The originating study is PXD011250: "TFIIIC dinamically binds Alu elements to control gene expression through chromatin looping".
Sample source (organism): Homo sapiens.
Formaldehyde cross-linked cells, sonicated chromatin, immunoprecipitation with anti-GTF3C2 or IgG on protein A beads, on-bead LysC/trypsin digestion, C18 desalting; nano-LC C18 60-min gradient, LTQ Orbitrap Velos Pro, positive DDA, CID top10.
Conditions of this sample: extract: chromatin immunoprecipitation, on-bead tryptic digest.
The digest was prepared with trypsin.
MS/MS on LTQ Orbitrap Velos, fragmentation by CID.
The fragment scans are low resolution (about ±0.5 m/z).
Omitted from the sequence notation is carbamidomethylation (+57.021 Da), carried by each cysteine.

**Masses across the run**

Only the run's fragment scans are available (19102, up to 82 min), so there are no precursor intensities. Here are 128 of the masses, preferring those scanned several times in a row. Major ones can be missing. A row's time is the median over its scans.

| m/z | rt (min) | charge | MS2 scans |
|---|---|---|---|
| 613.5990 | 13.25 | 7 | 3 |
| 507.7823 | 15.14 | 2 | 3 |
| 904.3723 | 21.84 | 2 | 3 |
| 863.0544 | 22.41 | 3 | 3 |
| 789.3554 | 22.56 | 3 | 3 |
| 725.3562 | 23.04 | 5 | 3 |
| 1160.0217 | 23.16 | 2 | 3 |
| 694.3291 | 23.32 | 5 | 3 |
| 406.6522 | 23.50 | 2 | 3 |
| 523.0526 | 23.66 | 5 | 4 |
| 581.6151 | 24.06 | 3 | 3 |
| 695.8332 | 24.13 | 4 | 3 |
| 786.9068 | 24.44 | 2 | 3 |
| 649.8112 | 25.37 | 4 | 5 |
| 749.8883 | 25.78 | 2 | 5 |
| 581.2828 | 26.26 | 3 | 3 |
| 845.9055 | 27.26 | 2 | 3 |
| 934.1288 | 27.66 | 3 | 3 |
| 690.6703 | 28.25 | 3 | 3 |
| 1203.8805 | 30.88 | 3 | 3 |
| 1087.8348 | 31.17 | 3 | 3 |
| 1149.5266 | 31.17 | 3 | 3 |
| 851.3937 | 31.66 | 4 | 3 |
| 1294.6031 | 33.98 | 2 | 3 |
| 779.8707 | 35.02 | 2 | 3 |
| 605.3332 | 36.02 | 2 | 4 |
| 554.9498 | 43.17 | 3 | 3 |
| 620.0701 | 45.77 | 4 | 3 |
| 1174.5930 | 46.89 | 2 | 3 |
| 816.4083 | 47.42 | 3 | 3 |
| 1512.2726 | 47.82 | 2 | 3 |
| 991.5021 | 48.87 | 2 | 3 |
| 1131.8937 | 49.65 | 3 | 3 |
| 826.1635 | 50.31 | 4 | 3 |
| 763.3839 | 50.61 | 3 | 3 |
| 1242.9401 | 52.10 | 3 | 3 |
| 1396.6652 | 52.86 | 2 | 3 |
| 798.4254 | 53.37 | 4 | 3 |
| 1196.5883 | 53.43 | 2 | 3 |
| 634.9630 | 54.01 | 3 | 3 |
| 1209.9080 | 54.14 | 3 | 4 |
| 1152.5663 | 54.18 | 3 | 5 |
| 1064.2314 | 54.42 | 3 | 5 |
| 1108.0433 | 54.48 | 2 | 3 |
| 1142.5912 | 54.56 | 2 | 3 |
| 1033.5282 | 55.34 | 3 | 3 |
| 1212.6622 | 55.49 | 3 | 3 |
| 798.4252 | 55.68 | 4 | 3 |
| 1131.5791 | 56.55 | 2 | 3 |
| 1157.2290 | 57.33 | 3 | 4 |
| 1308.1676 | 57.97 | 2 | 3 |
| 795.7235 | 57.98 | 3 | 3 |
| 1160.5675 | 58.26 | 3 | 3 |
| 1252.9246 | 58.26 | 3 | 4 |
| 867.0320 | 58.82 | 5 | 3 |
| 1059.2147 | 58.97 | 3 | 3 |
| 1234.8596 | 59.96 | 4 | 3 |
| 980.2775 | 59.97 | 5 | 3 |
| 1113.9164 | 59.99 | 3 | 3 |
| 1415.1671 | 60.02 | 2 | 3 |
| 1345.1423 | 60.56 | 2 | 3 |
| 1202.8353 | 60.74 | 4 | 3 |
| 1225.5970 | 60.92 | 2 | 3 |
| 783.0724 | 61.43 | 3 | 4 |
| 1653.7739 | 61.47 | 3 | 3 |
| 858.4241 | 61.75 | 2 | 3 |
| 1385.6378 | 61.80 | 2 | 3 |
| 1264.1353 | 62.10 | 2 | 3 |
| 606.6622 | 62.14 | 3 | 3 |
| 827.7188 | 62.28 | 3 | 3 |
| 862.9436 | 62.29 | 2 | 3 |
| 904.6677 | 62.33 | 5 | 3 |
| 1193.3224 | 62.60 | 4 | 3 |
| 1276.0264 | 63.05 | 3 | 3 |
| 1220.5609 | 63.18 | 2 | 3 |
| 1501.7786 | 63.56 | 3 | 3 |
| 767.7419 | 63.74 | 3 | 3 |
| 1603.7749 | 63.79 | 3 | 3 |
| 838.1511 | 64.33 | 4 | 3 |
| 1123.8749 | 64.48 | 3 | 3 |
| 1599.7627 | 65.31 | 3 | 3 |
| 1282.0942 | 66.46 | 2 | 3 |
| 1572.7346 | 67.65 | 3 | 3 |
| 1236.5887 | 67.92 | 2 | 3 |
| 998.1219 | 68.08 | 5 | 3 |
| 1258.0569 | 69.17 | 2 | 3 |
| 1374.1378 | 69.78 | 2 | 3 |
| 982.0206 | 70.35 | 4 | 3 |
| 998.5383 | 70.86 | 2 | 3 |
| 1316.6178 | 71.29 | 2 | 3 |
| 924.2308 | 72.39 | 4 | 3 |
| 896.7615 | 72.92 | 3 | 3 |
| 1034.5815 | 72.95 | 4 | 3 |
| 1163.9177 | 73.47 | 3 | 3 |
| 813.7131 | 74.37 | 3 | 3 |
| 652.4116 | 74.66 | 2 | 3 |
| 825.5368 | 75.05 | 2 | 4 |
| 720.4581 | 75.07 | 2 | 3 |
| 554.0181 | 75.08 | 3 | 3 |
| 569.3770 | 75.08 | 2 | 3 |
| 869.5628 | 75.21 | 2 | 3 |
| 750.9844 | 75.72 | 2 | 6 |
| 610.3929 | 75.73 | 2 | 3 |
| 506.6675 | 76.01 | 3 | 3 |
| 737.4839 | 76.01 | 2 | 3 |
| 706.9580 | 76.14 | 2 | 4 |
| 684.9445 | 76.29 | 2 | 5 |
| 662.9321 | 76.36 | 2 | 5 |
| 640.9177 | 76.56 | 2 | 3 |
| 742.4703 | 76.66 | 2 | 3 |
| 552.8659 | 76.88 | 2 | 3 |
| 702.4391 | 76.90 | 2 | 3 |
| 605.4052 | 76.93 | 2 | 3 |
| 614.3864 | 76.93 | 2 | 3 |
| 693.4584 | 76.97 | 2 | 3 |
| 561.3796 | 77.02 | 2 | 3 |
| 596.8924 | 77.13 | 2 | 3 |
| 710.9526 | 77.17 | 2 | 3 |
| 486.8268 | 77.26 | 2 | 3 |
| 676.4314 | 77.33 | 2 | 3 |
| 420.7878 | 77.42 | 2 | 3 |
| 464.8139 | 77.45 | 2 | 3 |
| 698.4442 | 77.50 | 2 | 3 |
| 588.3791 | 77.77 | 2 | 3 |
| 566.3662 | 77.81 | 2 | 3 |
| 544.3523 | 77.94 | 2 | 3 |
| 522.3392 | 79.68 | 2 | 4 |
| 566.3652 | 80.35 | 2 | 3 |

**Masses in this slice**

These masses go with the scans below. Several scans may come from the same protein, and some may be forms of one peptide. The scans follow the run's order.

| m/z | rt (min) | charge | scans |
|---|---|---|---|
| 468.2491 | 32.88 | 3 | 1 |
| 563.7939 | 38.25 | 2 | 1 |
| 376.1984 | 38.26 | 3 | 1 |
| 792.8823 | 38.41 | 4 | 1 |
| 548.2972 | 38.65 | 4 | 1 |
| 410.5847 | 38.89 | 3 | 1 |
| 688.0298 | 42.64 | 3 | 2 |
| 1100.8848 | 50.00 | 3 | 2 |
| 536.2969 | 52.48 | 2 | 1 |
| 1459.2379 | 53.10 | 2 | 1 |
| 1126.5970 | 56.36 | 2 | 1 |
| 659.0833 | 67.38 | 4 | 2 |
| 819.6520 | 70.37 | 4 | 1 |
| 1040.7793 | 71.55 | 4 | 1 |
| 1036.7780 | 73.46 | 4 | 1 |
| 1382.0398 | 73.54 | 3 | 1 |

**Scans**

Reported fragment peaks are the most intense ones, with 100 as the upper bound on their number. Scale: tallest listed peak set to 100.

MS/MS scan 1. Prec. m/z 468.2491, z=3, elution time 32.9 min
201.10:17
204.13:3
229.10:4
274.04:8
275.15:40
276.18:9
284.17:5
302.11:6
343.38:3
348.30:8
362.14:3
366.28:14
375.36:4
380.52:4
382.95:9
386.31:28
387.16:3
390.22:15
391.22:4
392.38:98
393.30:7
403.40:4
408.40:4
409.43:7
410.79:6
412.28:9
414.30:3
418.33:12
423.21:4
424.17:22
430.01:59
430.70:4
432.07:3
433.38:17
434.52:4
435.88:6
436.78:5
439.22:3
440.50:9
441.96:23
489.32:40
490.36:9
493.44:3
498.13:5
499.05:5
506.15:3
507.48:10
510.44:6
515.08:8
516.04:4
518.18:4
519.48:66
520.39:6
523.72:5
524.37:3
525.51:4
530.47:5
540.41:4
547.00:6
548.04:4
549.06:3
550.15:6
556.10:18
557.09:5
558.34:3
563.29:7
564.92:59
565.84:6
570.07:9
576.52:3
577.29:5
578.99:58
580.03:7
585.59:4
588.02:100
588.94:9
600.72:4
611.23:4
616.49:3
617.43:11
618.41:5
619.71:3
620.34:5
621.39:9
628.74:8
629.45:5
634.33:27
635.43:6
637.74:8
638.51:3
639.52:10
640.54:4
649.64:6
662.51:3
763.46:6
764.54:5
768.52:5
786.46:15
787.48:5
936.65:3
Interpreted peaks: 204.13 y2; 275.15 y3; 390.22 y4; 489.32 y5; 617.43 y6; 382.95 y7++; 418.33 y8++; 936.65 y9; 519.48 y10++; 588.02 y11++; 392.38 y11+++; 430.01 y12+++; 229.10 b2; 366.28 b3; 639.52 b6; 786.46 b7; 507.48 b9++; 564.92 b10++; 628.74 b12++; 578.99 y11-H2O++; 348.30 b3-H2O; 621.39 b6-H2O; 556.10 b10-H2O++; 391.22 y4 isotope; 490.36 y5 isotope; 618.41 y6 isotope; 640.54 b6 isotope; 787.48 b7 isotope
Assignment: DLHTTAFKVDAGK
Confidence: almost certain
Also possible: none

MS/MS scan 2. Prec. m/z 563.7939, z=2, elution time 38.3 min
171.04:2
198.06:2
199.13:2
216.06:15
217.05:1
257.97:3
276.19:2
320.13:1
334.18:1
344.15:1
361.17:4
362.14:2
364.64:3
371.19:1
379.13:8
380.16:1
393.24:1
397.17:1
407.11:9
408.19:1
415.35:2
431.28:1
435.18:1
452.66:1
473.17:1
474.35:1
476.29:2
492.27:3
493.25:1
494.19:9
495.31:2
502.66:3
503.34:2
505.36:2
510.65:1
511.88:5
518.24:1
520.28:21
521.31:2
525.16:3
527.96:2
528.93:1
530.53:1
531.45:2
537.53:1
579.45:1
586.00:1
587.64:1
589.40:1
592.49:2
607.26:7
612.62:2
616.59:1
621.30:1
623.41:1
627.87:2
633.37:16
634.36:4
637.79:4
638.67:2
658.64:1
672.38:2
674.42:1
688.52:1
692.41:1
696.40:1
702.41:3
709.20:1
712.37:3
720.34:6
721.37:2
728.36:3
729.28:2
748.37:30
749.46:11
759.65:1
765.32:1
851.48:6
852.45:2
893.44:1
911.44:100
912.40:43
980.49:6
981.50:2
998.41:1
Interpreted peaks: 407.11 y3; 520.28 y4; 633.37 y5; 748.37 y6; 911.44 y7; 216.06 b2; 379.13 b3; 494.19 b4; 607.26 b5; 720.34 b6; 851.48 b7; 980.49 b8; 198.06 b2-H2O; 361.17 b3-H2O; 702.41 b6-H2O; 380.16 b3 isotope; 408.19 y3 isotope; 495.31 b4 isotope; 521.31 y4 isotope; 634.36 y5 isotope; 721.37 b6 isotope; 749.46 y6 isotope; 852.45 b7 isotope; 912.40 y7 isotope; 981.50 b8 isotope
Assignment: SKYDILMEK
Confidence: almost certain
Also possible: none

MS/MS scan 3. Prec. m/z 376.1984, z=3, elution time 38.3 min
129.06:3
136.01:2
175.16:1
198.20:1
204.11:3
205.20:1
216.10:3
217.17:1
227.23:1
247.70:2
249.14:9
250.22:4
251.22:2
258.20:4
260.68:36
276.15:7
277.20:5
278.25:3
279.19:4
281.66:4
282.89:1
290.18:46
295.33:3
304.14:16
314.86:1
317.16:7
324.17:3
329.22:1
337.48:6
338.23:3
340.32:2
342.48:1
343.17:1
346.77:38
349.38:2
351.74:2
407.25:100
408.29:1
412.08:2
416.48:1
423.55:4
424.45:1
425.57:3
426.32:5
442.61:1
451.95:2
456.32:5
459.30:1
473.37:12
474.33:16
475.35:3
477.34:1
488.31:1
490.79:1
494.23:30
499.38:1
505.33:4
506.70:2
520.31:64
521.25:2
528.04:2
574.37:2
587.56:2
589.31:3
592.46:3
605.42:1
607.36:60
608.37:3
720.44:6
Same neutral mass as scan 2, at another charge and at about the same time. Shared peaks include that scan's b2, b4, b5, b6 and y3.
Interpreted peaks: 276.15 y2; 407.25 y3; 204.11 y3++; 260.68 y4++; 317.16 y5++; 456.32 y7++; 216.10 b2; 494.23 b4; 607.36 b5; 304.14 b5++; 720.44 b6; 426.32 b7++; 258.20 y2-H2O; 589.31 b5-H2O; 520.31 y4 or y8++; 408.29 y3 isotope; 608.37 b5 isotope
Assignment: SKYDILMEK
Confidence: almost certain
Also possible: none

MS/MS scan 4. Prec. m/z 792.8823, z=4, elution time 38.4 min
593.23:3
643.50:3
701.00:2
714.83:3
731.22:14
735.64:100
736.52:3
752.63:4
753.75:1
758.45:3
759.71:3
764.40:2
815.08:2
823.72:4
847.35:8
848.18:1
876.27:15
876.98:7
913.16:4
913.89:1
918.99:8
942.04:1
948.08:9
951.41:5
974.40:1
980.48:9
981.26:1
Interpreted peaks: 847.35 y24+++; 876.27 y25+++; 948.08 y27+++; 701.00 b7
Assignment: DDPSQSANVLGEAQKLNDSQAPKADAQQN[Deamidated]K
Confidence: less likely
Also possible: DDPSQSANVLGEAQKLN[Deamidated]DSQAPKADAQQNK, less likely; DDPSQSANVLGEAQKLNDSQ[Deamidated]APKADAQQNK, less likely; DDPSQSANVLGEAQKLNDSQAPKADAQQ[Deamidated]NK, less likely
These differ only in where the modification sits.

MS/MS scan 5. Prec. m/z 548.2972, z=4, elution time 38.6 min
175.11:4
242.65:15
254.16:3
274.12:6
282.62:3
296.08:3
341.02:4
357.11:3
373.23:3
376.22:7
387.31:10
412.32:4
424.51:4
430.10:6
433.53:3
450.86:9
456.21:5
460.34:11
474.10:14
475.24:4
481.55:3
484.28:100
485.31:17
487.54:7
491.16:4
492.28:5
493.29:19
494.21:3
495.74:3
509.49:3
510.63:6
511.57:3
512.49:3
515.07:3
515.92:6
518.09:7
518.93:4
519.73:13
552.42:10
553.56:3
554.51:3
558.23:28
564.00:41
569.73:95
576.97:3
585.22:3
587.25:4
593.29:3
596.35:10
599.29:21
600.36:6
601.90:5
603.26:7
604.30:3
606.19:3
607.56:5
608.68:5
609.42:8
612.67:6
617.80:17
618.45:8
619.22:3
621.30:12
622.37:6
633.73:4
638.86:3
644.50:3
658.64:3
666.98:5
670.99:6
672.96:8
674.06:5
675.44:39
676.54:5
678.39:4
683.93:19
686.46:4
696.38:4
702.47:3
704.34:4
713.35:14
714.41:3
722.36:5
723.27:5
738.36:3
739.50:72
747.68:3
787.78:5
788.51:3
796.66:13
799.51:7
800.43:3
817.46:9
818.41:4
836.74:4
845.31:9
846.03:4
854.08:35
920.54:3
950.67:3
Interpreted peaks: 175.11 y1; 274.12 y2; 387.31 y3; 484.28 y4; 242.65 y4++; 599.29 y5; 713.35 y6; 460.34 b8++; 552.42 b10++; 617.80 b11++; 675.44 b12++; 450.86 b12+++; 739.50 b13++; 493.29 b13+++; 796.66 b14++; 854.08 b15++; 569.73 b15+++; 672.96 b18+++; 485.31 y4 isotope; 600.36 y5 isotope; 714.41 y6 isotope
Assignment: KKVDLVVHPSMDQNDPLVR
Confidence: almost certain
Also possible: none

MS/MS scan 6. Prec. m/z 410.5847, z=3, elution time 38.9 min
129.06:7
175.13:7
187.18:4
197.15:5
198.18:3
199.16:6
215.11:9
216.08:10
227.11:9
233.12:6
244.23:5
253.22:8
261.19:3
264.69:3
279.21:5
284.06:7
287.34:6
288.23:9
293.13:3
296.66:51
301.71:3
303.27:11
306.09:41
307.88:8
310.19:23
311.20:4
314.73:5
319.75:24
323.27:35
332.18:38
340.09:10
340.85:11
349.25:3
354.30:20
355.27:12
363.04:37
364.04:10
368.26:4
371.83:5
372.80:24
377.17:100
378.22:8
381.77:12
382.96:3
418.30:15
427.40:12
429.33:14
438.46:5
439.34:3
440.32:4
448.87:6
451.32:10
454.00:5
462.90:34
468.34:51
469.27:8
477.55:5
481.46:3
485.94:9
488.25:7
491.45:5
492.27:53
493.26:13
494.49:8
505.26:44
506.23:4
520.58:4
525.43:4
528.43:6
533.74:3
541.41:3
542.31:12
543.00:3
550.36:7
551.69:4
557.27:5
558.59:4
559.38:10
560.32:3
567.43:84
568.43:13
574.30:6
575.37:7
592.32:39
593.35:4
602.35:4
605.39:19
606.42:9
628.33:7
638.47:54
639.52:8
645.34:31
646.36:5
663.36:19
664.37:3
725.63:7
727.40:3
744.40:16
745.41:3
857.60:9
Interpreted peaks: 175.13 y1; 306.09 y2; 377.17 y3; 505.26 y4; 592.32 y5; 296.66 y5++; 663.36 y6; 332.18 y6++; 381.77 y7++; 468.34 b4; 567.43 b5; 638.47 b6; 319.75 b6++; 363.04 b7++; 427.40 b8++; 462.90 b9++; 488.25 y4-NH3; 744.40 y7-H2O; 372.80 y7-H2O++; 429.33 y8-H2O++; 485.94 y9-H2O++; 542.31 y10-H2O++; 451.32 b4-NH3; 354.30 b7-H2O++; 418.30 b8-H2O++; 378.22 y3 isotope; 469.27 b4 isotope; 506.23 y4 isotope; 568.43 b5 isotope; 593.35 y5 isotope; 639.52 b6 isotope; 664.37 y6 isotope
Assignment: KLIIVASQAMR
Confidence: almost certain
Also possible: none

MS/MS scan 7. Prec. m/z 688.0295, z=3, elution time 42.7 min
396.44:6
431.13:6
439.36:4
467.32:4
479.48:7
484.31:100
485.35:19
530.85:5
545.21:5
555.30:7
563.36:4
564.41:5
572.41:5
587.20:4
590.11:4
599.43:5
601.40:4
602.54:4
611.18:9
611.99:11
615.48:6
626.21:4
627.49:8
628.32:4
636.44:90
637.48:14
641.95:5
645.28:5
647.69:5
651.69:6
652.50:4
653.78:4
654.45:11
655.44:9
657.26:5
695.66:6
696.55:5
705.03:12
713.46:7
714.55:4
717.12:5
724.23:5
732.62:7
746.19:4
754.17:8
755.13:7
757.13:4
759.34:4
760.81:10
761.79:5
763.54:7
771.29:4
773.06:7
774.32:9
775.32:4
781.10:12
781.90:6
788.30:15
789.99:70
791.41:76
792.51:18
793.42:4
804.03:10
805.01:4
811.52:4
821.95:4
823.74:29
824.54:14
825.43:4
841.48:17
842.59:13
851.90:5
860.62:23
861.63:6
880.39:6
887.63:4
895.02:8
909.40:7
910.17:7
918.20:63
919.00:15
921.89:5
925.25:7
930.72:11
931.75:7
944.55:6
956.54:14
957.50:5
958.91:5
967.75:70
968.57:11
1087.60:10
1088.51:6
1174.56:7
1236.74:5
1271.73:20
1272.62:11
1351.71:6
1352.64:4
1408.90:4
Compared with scan 5, the neutral mass is about 128.09 Da lighter. Recurring here: that scan's y4, y5 and y6. Shifted by that mass, divided by the ion's charge: scan 5's b12++ to 611.18 (b11++ here), b15++ to 789.99 (b14++ here).
Interpreted peaks: 484.31 y4; 599.43 y5; 713.46 y6; 841.48 y7; 956.54 y8; 1087.60 y9; 1174.56 y10; 1271.73 y11; 636.44 y11++; 705.03 y12++; 804.03 y14++; 860.62 y15++; 918.20 y16++; 967.75 y17++; 555.30 b5; 654.45 b6; 791.41 b7; 611.18 b11++; 789.99 b14++; 895.02 b16++; 944.55 b17++; 467.32 y4-NH3; 627.49 y11-H2O++; 781.10 b14-H2O++; 485.35 y4 isotope; 792.51 b7 isotope; 957.50 y8 isotope; 1088.51 y9 isotope; 1272.62 y11 isotope
Assignment: KVDLVVHPSMDQNDPLVR
Confidence: almost certain
Also possible: none

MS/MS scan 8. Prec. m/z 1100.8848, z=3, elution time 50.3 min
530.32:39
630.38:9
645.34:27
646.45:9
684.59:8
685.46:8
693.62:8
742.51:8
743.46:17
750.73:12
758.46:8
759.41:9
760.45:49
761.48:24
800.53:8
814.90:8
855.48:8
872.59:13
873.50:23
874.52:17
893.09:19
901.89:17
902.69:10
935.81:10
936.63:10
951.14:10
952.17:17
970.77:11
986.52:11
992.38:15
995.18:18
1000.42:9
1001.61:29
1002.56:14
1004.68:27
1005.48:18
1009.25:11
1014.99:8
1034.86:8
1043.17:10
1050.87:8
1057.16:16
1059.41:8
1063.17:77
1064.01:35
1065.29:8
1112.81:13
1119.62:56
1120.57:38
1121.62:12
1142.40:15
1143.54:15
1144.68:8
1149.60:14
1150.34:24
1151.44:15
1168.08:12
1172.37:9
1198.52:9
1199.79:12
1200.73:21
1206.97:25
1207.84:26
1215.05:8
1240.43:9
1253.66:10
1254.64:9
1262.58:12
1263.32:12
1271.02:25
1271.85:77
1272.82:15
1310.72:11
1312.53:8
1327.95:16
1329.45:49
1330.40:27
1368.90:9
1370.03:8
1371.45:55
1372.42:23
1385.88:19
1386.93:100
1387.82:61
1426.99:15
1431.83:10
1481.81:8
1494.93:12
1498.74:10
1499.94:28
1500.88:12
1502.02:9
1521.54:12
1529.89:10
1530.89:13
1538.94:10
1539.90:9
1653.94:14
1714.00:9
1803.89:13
Interpreted peaks: 530.32 y5; 645.34 y6; 759.41 y7; 872.59 y8; 1200.73 y11; 1386.93 y13; 1499.94 y14; 1149.60 y22++; 1327.95 y25++; 1371.45 y26++; 995.18 y28+++; 1063.17 y30+++; 760.45 b7; 1215.05 b23++; 1271.85 b24++; 855.48 y8-NH3; 1312.53 y12-NH3; 1481.81 y14-H2O; 630.38 b6-NH3; 743.46 b7-NH3; 986.52 b19++ or b9-NH3; 1000.42 y9 or y19++; 646.45 y6 isotope; 761.48 b7 isotope; 1387.82 y13 isotope; 1500.88 y14 isotope
Assignment: NGFIQSLKDDPSQSANVLGEAQ[Deamidated]KLNDSQAPK
Confidence: about even
Also possible: NGFIQSLKDDPSQSANVLGEAQKLN[Deamidated]DSQAPK, less likely
These differ only in where the modification sits.

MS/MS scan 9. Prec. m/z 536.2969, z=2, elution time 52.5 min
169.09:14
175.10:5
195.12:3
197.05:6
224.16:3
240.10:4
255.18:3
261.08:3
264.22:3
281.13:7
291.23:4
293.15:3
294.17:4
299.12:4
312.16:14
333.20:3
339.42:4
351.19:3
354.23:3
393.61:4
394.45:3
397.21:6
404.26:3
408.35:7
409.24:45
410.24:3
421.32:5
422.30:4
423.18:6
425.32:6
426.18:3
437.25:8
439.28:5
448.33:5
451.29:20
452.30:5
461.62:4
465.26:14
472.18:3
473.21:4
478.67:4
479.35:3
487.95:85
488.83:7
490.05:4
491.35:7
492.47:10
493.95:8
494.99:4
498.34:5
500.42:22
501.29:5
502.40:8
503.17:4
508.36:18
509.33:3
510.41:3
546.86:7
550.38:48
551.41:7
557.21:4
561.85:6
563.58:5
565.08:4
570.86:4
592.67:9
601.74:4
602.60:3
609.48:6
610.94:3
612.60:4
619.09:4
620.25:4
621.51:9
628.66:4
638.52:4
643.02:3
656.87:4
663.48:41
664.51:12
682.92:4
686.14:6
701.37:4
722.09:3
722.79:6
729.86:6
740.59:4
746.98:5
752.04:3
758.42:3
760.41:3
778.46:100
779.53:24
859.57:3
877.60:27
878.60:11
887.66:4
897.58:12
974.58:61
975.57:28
Interpreted peaks: 175.10 y1; 451.29 y3; 550.38 y4; 663.48 y5; 778.46 y6; 877.60 y7; 974.58 y8; 487.95 y8++; 195.12 b2; 294.17 b3; 409.24 b4; 621.51 b6; 897.58 b8; 859.57 y7-H2O; 410.24 b4 isotope; 452.30 y3 isotope; 551.41 y4 isotope; 664.51 y5 isotope; 779.53 y6 isotope; 878.60 y7 isotope; 975.57 y8 isotope
Assignment: PPVDIVFER
Confidence: almost certain
Also possible: none

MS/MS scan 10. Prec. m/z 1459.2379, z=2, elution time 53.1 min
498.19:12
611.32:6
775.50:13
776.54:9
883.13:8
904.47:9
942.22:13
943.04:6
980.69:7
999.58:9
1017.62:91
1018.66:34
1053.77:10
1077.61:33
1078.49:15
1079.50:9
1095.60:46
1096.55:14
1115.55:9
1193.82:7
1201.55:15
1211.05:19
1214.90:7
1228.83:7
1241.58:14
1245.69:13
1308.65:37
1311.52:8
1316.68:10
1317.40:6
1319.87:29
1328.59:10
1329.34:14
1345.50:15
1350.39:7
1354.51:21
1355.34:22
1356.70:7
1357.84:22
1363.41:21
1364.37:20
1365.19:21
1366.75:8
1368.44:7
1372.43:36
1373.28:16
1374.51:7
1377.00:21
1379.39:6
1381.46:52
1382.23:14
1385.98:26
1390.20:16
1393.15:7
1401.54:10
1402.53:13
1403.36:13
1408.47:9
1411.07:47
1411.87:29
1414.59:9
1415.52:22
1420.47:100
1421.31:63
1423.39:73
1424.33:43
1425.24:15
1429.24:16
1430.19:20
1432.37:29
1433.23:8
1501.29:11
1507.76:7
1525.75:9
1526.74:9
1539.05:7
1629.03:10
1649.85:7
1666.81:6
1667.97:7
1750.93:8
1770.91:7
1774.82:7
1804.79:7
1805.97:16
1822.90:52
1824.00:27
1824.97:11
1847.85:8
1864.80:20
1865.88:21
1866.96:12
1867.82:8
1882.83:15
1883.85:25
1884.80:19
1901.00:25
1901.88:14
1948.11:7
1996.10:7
Interpreted peaks: 775.50 y7; 904.47 y8; 1017.62 y9; 1245.69 y11; 1666.81 y14; 1822.90 y15; 1316.68 y22++; 498.19 b4; 611.32 b5; 980.69 b8; 1095.60 b9; 1414.59 b11; 1901.00 b15; 1372.43 b23++; 999.58 y9-H2O; 1115.55 y10-NH3; 1228.83 y11-NH3; 1356.70 y12-H2O; 1649.85 y14-NH3; 1804.79 y15-H2O; 1805.97 y15-NH3; 1077.61 b9-H2O; 1525.75 b12-H2O; 1882.83 b15-H2O; 1883.85 b15-NH3; 1996.10 b16-H2O; 1018.66 y9 isotope; 1096.55 b9 isotope; 1667.97 y14 isotope; 1824.00 y15 isotope; 1884.80 b15-NH3 isotope; 1901.88 b15 isotope
Assignment: ERPDLQLQDRYEEIDLETGILESR
Confidence: almost certain
Also possible: none

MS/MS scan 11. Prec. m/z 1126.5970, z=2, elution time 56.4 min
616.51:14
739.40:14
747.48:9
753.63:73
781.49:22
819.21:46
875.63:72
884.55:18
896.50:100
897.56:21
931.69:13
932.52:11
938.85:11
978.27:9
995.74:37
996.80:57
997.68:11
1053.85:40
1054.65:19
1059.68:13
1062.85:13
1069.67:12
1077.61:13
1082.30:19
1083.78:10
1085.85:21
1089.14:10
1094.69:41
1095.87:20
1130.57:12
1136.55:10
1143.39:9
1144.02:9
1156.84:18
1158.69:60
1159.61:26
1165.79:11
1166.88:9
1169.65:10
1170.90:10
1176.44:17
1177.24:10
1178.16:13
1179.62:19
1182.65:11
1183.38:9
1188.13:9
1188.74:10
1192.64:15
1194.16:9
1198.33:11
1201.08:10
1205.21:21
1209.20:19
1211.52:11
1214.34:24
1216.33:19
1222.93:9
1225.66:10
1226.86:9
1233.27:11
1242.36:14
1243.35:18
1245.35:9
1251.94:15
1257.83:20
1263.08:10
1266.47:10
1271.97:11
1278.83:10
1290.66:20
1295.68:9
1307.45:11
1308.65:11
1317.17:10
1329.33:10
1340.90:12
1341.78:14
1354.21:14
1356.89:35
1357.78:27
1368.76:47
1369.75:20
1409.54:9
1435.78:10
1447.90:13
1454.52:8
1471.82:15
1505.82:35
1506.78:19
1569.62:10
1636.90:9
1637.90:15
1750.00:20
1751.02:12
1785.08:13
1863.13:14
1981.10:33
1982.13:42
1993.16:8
Interpreted peaks: 616.51 y5; 747.48 y6; 884.55 y7; 1094.69 y9; 1257.83 y10; 1356.89 y11; 1471.82 y12; 1785.08 y15; 1981.10 y17; 781.49 b7; 896.50 b8; 995.74 b9; 1158.69 b10; 1368.76 b12; 1505.82 b13; 753.63 b13++; 1636.90 b14; 819.21 b14++; 1750.00 b15; 875.63 b15++; 1863.13 b16; 996.80 b17++; 1053.85 b18++; 1077.61 y9-NH3; 897.56 b8 isotope; 1095.87 y9 isotope; 1159.61 b10 isotope; 1357.78 y11 isotope; 1369.75 b12 isotope; 1506.78 b13 isotope; 1751.02 b15 isotope; 1982.13 y17 isotope
Assignment: RDPVALEDVYPIHMILENK
Confidence: almost certain
Also possible: none

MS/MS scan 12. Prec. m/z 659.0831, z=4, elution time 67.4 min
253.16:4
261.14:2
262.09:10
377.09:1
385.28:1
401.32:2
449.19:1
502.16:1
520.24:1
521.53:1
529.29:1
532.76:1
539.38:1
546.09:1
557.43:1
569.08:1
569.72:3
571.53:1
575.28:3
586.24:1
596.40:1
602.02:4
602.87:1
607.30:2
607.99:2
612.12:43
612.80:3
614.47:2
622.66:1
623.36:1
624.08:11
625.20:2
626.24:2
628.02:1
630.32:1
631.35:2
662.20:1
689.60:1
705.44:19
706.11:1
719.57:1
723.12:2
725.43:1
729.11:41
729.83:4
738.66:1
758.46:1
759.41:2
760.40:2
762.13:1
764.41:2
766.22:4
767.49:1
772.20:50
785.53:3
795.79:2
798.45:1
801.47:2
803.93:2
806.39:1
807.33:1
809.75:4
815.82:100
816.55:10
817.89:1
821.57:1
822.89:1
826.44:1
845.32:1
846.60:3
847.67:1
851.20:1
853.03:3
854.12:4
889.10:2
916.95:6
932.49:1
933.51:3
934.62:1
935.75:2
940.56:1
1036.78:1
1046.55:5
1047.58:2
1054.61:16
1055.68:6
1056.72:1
Interpreted peaks: 401.32 y3; 575.28 y5; 612.80 y11++; 729.11 y13++; 785.53 y14++; 854.12 y15++; 935.75 y16++; 624.08 y16+++; 772.20 y20+++; 815.82 y21+++; 705.44 b12++; 916.95 b16++; 1046.55 b9-H2O; 1047.58 b9-H2O isotope
Assignment: GMMEAMLYHIMTRPGIPESSLLR
Confidence: almost certain
Also possible: none

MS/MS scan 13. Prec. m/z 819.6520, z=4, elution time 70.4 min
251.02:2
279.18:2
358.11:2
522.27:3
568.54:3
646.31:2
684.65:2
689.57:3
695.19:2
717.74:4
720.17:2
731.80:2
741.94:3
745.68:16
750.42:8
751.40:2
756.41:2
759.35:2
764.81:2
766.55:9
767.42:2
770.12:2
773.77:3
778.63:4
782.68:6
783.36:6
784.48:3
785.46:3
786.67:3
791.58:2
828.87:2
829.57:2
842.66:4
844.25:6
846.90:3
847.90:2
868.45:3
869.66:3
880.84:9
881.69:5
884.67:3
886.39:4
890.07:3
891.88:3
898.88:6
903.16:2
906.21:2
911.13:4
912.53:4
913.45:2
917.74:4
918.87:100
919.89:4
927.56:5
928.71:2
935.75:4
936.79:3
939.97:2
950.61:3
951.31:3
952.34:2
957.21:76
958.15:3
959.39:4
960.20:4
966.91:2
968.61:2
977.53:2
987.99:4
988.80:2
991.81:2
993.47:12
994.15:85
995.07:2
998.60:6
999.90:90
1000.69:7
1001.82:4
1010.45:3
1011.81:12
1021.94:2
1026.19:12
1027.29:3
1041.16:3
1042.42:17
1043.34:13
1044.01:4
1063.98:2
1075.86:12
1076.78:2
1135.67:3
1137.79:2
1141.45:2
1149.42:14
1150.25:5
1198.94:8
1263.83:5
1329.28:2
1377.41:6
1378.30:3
Interpreted peaks: 998.60 y8; 1135.67 y9; 911.13 y15++; 968.61 y16++; 1026.19 y17++; 1075.86 y18++; 1149.42 y19++; 766.55 y19+++; 918.87 y23+++; 957.21 y24+++; 999.90 y25+++; 279.18 b2; 522.27 b4; 750.42 b6; 751.40 b6 isotope
Assignment: FMQDPMEVFVDDETKLTLHGLQQYYVK with an M+1 precursor
Confidence: highly likely
Also possible: none

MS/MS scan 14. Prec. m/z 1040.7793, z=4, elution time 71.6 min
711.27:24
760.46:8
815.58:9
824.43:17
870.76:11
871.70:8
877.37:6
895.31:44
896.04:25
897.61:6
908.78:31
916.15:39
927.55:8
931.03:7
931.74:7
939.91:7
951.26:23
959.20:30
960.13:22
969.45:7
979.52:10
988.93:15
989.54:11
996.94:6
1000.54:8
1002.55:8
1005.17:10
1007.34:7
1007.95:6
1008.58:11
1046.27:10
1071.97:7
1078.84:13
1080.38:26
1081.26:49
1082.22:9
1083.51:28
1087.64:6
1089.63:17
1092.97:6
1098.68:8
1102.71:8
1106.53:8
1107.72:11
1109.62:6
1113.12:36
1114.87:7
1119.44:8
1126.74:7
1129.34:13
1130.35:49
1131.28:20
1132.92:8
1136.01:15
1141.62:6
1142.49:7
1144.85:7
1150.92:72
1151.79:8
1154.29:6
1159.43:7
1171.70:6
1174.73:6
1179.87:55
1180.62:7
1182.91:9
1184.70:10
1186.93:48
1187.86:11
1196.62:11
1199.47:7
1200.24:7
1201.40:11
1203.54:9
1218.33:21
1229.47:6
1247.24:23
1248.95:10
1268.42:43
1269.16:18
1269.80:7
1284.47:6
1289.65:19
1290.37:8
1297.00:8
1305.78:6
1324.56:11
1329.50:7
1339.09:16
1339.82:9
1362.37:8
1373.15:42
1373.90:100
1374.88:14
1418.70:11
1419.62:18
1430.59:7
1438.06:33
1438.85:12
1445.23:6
Interpreted peaks: 711.27 y6; 824.43 y7; 895.31 y8; 1008.58 y9; 1109.62 y10; 1196.62 y11; 1324.56 y12; 1373.15 y24++; 916.15 y24+++; 1002.55 b8; 1229.47 b10; 1078.84 b18++; 1184.70 b20++; 1248.95 b21++; 1305.78 b22++; 1362.37 b23++; 908.78 b23+++; 1418.70 b24++; 1113.12 b29+++; 1150.92 b30+++; 1179.87 b31+++
Assignment: DQTRKEDELNSVDDIHFLVLQNLIQSTLALSDSQM[Oxidation]K
Confidence: almost certain
Also possible: none

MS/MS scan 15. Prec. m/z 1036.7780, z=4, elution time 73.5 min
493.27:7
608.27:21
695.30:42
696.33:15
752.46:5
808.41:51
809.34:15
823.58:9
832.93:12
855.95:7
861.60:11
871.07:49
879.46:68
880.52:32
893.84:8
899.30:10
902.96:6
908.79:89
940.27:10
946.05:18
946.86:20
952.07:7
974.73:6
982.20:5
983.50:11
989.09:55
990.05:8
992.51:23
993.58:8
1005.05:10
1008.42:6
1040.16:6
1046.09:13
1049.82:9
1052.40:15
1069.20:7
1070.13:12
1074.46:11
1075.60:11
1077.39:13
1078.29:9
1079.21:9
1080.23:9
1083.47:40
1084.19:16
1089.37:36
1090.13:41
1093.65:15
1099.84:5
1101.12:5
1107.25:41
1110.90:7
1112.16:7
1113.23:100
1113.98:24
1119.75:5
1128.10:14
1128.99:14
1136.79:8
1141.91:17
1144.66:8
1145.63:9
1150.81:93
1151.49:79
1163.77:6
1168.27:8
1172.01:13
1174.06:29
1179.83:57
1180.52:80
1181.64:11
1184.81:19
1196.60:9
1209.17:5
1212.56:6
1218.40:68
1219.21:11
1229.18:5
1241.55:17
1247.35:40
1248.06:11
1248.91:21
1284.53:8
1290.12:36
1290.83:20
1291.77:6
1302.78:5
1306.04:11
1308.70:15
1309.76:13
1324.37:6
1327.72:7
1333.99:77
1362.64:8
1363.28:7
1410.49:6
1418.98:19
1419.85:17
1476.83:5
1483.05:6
Against scan 14, the neutral mass is about 16.01 Da lighter. The peaks in common include scan 14's b21++, b23+++, b24++, b29+++, b30+++ and b31+++. Shifted by that mass: scan 14's y6 to 695.30, y7 to 808.41, y8 to 879.46, y9 to 992.51, y10 to 1093.65.
Interpreted peaks: 493.27 y4; 608.27 y5; 695.30 y6; 808.41 y7; 879.46 y8; 992.51 y9; 1093.65 y10; 1180.52 y11; 1308.70 y12; 823.58 b14++; 1128.10 b19++; 1248.91 b21++; 908.79 b23+++; 1418.98 b24++; 989.09 b25+++; 1089.37 b28+++; 1113.23 b29+++; 1150.81 b30+++; 1179.83 b31+++; 1247.35 b33+++; 1212.56 b10-NH3; 1184.81 b20++ or y21-H2O++; 696.33 y6 isotope; 809.34 y7 isotope; 880.52 y8 isotope; 993.58 y9 isotope; 1181.64 y11 isotope; 1309.76 y12 isotope
Assignment: DQTRKEDELNSVDDIHFLVLQNLIQSTLALSDSQMK
Confidence: almost certain
Also possible: none

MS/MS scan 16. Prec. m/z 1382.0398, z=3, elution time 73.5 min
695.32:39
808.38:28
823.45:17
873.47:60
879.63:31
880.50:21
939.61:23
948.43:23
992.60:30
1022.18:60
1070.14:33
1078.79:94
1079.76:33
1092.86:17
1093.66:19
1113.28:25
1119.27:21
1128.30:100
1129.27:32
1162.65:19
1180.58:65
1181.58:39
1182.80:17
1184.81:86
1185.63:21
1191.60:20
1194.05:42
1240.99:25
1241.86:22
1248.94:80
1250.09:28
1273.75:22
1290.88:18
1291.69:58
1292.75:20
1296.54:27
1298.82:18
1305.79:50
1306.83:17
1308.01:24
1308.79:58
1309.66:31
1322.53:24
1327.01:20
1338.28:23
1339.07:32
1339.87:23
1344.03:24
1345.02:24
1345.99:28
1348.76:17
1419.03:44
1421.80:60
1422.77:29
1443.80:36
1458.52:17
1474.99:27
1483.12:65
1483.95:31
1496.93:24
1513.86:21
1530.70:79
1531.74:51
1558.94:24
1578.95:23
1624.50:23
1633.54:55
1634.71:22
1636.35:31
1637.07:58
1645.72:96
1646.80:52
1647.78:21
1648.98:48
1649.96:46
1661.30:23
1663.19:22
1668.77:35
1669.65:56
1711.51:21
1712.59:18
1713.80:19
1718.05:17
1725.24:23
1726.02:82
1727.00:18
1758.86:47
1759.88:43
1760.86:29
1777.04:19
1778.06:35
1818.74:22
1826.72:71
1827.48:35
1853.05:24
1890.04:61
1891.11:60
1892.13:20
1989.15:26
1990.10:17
The same neutral mass as scan 15, in a different charge state and at about the same time. The peaks in common include scan 15's b24++, b29+++, y6, y7, y9, y10, y11 and y12.
Interpreted peaks: 695.32 y6; 808.38 y7; 992.60 y9; 1093.66 y10; 1180.58 y11; 1308.79 y12; 1421.80 y13; 1648.98 y15; 1777.04 y16; 1890.04 y17; 1989.15 y18; 1194.05 y21++; 1308.01 y23++; 1458.52 y26++; 1636.35 y29++; 1344.03 y35+++; 873.47 b7; 1530.70 b13; 1645.72 b14; 823.45 b14++; 1758.86 b15; 948.43 b16++; 1022.18 b17++; 1078.79 b18++; 1128.30 b19++; 1184.81 b20++; 1248.94 b21++; 1305.79 b22++; 1419.03 b24++; 1483.12 b25++; 1633.54 b28++; 1668.77 b29++; 1113.28 b29+++; 1826.72 b32++; 1162.65 y11-H2O; 1119.27 b19-H2O++; 1624.50 b28-H2O++; 1181.58 y11 isotope; 1309.66 y12 isotope; 1422.77 y13 isotope; 1531.74 b13 isotope; 1646.80 b14 isotope; 1649.96 y15 isotope; 1759.88 b15 isotope; 1891.11 y17 isotope; 1990.10 y18 isotope
Assignment: DQTRKEDELNSVDDIHFLVLQNLIQSTLALSDSQMK
Confidence: almost certain
Also possible: none

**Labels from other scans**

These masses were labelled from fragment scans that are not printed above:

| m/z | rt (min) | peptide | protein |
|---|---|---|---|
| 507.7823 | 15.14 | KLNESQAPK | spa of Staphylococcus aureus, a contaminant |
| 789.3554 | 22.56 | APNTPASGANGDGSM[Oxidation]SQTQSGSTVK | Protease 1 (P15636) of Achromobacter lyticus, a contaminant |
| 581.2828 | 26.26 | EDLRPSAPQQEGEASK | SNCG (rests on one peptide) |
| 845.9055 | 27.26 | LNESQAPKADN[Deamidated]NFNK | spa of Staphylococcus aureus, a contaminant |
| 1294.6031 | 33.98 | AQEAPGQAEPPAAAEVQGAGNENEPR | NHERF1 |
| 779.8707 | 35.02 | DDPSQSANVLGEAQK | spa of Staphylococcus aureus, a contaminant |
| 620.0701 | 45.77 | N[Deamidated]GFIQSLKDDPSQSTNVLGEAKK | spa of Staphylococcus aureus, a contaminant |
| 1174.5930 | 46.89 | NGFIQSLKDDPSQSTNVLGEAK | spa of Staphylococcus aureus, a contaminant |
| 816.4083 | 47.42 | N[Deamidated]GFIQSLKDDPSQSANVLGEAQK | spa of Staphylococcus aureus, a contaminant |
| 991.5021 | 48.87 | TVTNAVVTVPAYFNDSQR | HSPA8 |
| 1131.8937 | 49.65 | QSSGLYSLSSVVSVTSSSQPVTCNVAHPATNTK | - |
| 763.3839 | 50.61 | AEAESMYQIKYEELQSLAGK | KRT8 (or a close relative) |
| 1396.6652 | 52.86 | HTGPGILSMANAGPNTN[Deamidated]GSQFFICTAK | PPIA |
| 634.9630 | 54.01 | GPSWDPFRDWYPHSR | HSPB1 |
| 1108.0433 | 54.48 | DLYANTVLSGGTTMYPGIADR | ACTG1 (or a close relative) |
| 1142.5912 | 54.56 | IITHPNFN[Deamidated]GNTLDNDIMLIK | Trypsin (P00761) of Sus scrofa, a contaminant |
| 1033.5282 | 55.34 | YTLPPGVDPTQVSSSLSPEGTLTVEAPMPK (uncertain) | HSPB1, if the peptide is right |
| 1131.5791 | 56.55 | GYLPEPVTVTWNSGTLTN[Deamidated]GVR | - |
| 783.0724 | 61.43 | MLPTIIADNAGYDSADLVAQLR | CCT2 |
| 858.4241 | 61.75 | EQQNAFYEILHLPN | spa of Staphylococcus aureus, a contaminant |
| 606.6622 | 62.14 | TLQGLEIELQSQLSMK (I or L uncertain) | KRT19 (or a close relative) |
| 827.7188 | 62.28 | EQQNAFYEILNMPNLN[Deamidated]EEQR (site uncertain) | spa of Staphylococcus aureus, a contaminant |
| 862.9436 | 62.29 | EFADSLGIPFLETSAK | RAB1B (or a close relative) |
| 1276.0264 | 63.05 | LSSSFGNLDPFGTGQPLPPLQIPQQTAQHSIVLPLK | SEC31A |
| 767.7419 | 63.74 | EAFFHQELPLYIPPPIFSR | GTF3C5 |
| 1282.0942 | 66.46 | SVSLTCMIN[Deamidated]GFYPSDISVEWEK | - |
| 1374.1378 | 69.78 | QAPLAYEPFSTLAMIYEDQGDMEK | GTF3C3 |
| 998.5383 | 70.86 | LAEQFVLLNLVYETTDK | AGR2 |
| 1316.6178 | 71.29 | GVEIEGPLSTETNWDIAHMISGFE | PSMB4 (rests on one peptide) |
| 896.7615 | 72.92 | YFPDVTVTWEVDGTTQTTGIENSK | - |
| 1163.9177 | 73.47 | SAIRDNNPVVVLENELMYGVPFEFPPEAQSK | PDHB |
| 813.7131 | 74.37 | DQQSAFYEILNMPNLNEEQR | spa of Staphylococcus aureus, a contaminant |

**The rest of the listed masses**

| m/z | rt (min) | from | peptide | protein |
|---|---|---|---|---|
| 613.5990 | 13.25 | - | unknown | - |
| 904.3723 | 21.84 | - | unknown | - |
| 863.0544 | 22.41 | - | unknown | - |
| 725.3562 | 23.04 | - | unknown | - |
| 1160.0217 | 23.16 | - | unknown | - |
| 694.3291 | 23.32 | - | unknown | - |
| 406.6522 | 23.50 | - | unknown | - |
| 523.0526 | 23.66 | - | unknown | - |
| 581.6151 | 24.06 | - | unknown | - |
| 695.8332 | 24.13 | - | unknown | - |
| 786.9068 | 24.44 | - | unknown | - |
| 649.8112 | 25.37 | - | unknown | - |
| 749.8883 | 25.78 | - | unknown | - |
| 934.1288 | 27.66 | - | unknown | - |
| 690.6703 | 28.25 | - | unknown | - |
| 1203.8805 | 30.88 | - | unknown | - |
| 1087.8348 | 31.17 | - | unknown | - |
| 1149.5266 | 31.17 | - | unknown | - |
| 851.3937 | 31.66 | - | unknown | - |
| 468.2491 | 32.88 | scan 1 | DLHTTAFKVDAGK | GTF3C1 |
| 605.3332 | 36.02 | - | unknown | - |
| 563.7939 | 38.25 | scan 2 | SKYDILMEK | GTF3C1 |
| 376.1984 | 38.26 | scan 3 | SKYDILMEK | GTF3C1 |
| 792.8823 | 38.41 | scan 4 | DDPSQSANVLGEAQKLNDSQAPKADAQQN[Deamidated]K (only a guess) | spa of Staphylococcus aureus, a contaminant, if the peptide is right |
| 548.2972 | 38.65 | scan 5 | KKVDLVVHPSMDQNDPLVR | GTF3C1 |
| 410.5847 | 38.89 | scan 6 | KLIIVASQAMR | GTF3C1 |
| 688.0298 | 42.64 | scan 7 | KVDLVVHPSMDQNDPLVR | GTF3C1 |
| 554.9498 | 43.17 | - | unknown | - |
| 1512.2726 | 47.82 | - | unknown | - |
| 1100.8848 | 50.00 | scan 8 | NGFIQSLKDDPSQSANVLGEAQ[Deamidated]KLNDSQAPK (uncertain) | spa of Staphylococcus aureus, a contaminant, if the peptide is right |
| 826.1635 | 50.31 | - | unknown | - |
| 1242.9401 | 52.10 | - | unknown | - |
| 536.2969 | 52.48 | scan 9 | PPVDIVFER | GTF3C1 |
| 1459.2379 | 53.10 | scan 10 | ERPDLQLQDRYEEIDLETGILESR | GTF3C1 |
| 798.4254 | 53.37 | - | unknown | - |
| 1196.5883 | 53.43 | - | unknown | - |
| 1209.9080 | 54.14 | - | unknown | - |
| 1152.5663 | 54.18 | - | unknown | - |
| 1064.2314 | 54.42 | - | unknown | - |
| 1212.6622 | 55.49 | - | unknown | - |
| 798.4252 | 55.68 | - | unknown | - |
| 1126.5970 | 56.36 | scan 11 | RDPVALEDVYPIHMILENK | GTF3C1 |
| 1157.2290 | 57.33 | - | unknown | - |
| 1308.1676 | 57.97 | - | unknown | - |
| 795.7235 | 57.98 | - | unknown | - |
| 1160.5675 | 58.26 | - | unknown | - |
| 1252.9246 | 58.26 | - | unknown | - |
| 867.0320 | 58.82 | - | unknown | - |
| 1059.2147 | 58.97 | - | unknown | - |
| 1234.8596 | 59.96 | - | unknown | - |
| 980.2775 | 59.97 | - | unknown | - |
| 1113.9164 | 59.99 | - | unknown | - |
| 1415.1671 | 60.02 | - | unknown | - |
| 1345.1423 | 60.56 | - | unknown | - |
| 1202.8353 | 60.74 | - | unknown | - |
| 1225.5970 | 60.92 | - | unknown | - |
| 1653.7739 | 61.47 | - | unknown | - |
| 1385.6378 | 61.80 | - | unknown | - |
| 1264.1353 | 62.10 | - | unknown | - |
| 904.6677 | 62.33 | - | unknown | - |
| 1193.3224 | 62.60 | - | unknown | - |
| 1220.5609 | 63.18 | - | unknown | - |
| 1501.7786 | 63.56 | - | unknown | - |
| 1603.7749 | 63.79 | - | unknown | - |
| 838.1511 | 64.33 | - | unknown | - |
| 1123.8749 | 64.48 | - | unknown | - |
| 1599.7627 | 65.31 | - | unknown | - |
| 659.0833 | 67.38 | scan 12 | GMMEAMLYHIMTRPGIPESSLLR | GTF3C1 |
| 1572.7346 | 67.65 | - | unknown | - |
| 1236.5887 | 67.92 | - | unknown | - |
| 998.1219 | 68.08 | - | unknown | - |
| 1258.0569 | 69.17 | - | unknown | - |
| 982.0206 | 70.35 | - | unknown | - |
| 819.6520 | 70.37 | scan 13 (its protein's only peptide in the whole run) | FMQDPMEVFVDDETKLTLHGLQQYYVK with an M+1 precursor | DDX39A (rests on one peptide) |
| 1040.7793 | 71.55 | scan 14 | DQTRKEDELNSVDDIHFLVLQNLIQSTLALSDSQM[Oxidation]K | GTF3C1 |
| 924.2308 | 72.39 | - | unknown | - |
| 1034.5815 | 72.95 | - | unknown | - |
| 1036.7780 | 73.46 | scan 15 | DQTRKEDELNSVDDIHFLVLQNLIQSTLALSDSQMK | GTF3C1 |
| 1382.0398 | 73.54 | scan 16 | DQTRKEDELNSVDDIHFLVLQNLIQSTLALSDSQMK | GTF3C1 |
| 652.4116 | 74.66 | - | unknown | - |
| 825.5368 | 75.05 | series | probably an ethoxylated polymer, in a series 44.026 Da apart in neutral mass | - |
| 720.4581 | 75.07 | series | probably an ethoxylated polymer, in a series 44.026 Da apart in neutral mass | - |
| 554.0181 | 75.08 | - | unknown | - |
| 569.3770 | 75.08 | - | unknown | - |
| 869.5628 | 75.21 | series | probably an ethoxylated polymer, in a series 44.026 Da apart in neutral mass | - |
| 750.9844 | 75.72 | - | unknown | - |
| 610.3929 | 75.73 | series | probably an ethoxylated polymer, in a series 44.026 Da apart in neutral mass | - |
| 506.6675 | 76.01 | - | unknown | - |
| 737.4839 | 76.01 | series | probably an ethoxylated polymer, in a series 44.026 Da apart in neutral mass | - |
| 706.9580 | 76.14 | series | probably an ethoxylated polymer, in a series 44.026 Da apart in neutral mass | - |
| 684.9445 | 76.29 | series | probably an ethoxylated polymer, in a series 44.026 Da apart in neutral mass | - |
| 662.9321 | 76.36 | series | probably an ethoxylated polymer, in a series 44.026 Da apart in neutral mass | - |
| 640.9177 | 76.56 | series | probably an ethoxylated polymer, in a series 44.026 Da apart in neutral mass | - |
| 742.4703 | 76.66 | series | probably an ethoxylated polymer, in a series 44.026 Da apart in neutral mass | - |
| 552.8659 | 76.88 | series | probably an ethoxylated polymer, in a series 44.026 Da apart in neutral mass | - |
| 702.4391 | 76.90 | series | probably an ethoxylated polymer, in a series 44.026 Da apart in neutral mass | - |
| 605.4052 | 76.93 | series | probably an ethoxylated polymer, in a series 44.026 Da apart in neutral mass | - |
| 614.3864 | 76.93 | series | probably an ethoxylated polymer, in a series 44.026 Da apart in neutral mass | - |
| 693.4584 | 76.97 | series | probably an ethoxylated polymer, in a series 44.026 Da apart in neutral mass | - |
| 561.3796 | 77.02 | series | probably an ethoxylated polymer, in a series 44.026 Da apart in neutral mass | - |
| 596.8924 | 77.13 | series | probably an ethoxylated polymer, in a series 44.026 Da apart in neutral mass | - |
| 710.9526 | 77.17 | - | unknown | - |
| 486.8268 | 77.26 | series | probably an ethoxylated polymer, in a series 44.026 Da apart in neutral mass | - |
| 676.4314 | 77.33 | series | probably an ethoxylated polymer, in a series 44.026 Da apart in neutral mass | - |
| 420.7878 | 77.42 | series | probably an ethoxylated polymer, in a series 44.026 Da apart in neutral mass | - |
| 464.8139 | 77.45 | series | probably an ethoxylated polymer, in a series 44.026 Da apart in neutral mass | - |
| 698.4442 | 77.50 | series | probably an ethoxylated polymer, in a series 44.026 Da apart in neutral mass | - |
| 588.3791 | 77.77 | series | probably an ethoxylated polymer, in a series 44.026 Da apart in neutral mass | - |
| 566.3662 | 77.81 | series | probably an ethoxylated polymer, in a series 44.026 Da apart in neutral mass | - |
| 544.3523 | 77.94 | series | probably an ethoxylated polymer, in a series 44.026 Da apart in neutral mass | - |
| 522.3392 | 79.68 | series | probably an ethoxylated polymer, in a series 44.026 Da apart in neutral mass | - |
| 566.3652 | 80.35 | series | probably an ethoxylated polymer, in a series 44.026 Da apart in neutral mass | - |

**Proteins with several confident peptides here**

- Scans 1, 2, 3, 5, 6, 7, 9, 10, 11, 12, 14, 15 and 16: 10 peptides of General transcription factor 3C polypeptide 1 (GTF3C1, Q12789). These scans cover residues 65-107, 148-158, 196-208, 253-261, 358-366, 686-704, 1410-1445 and 2001-2023 of its 2109 residues.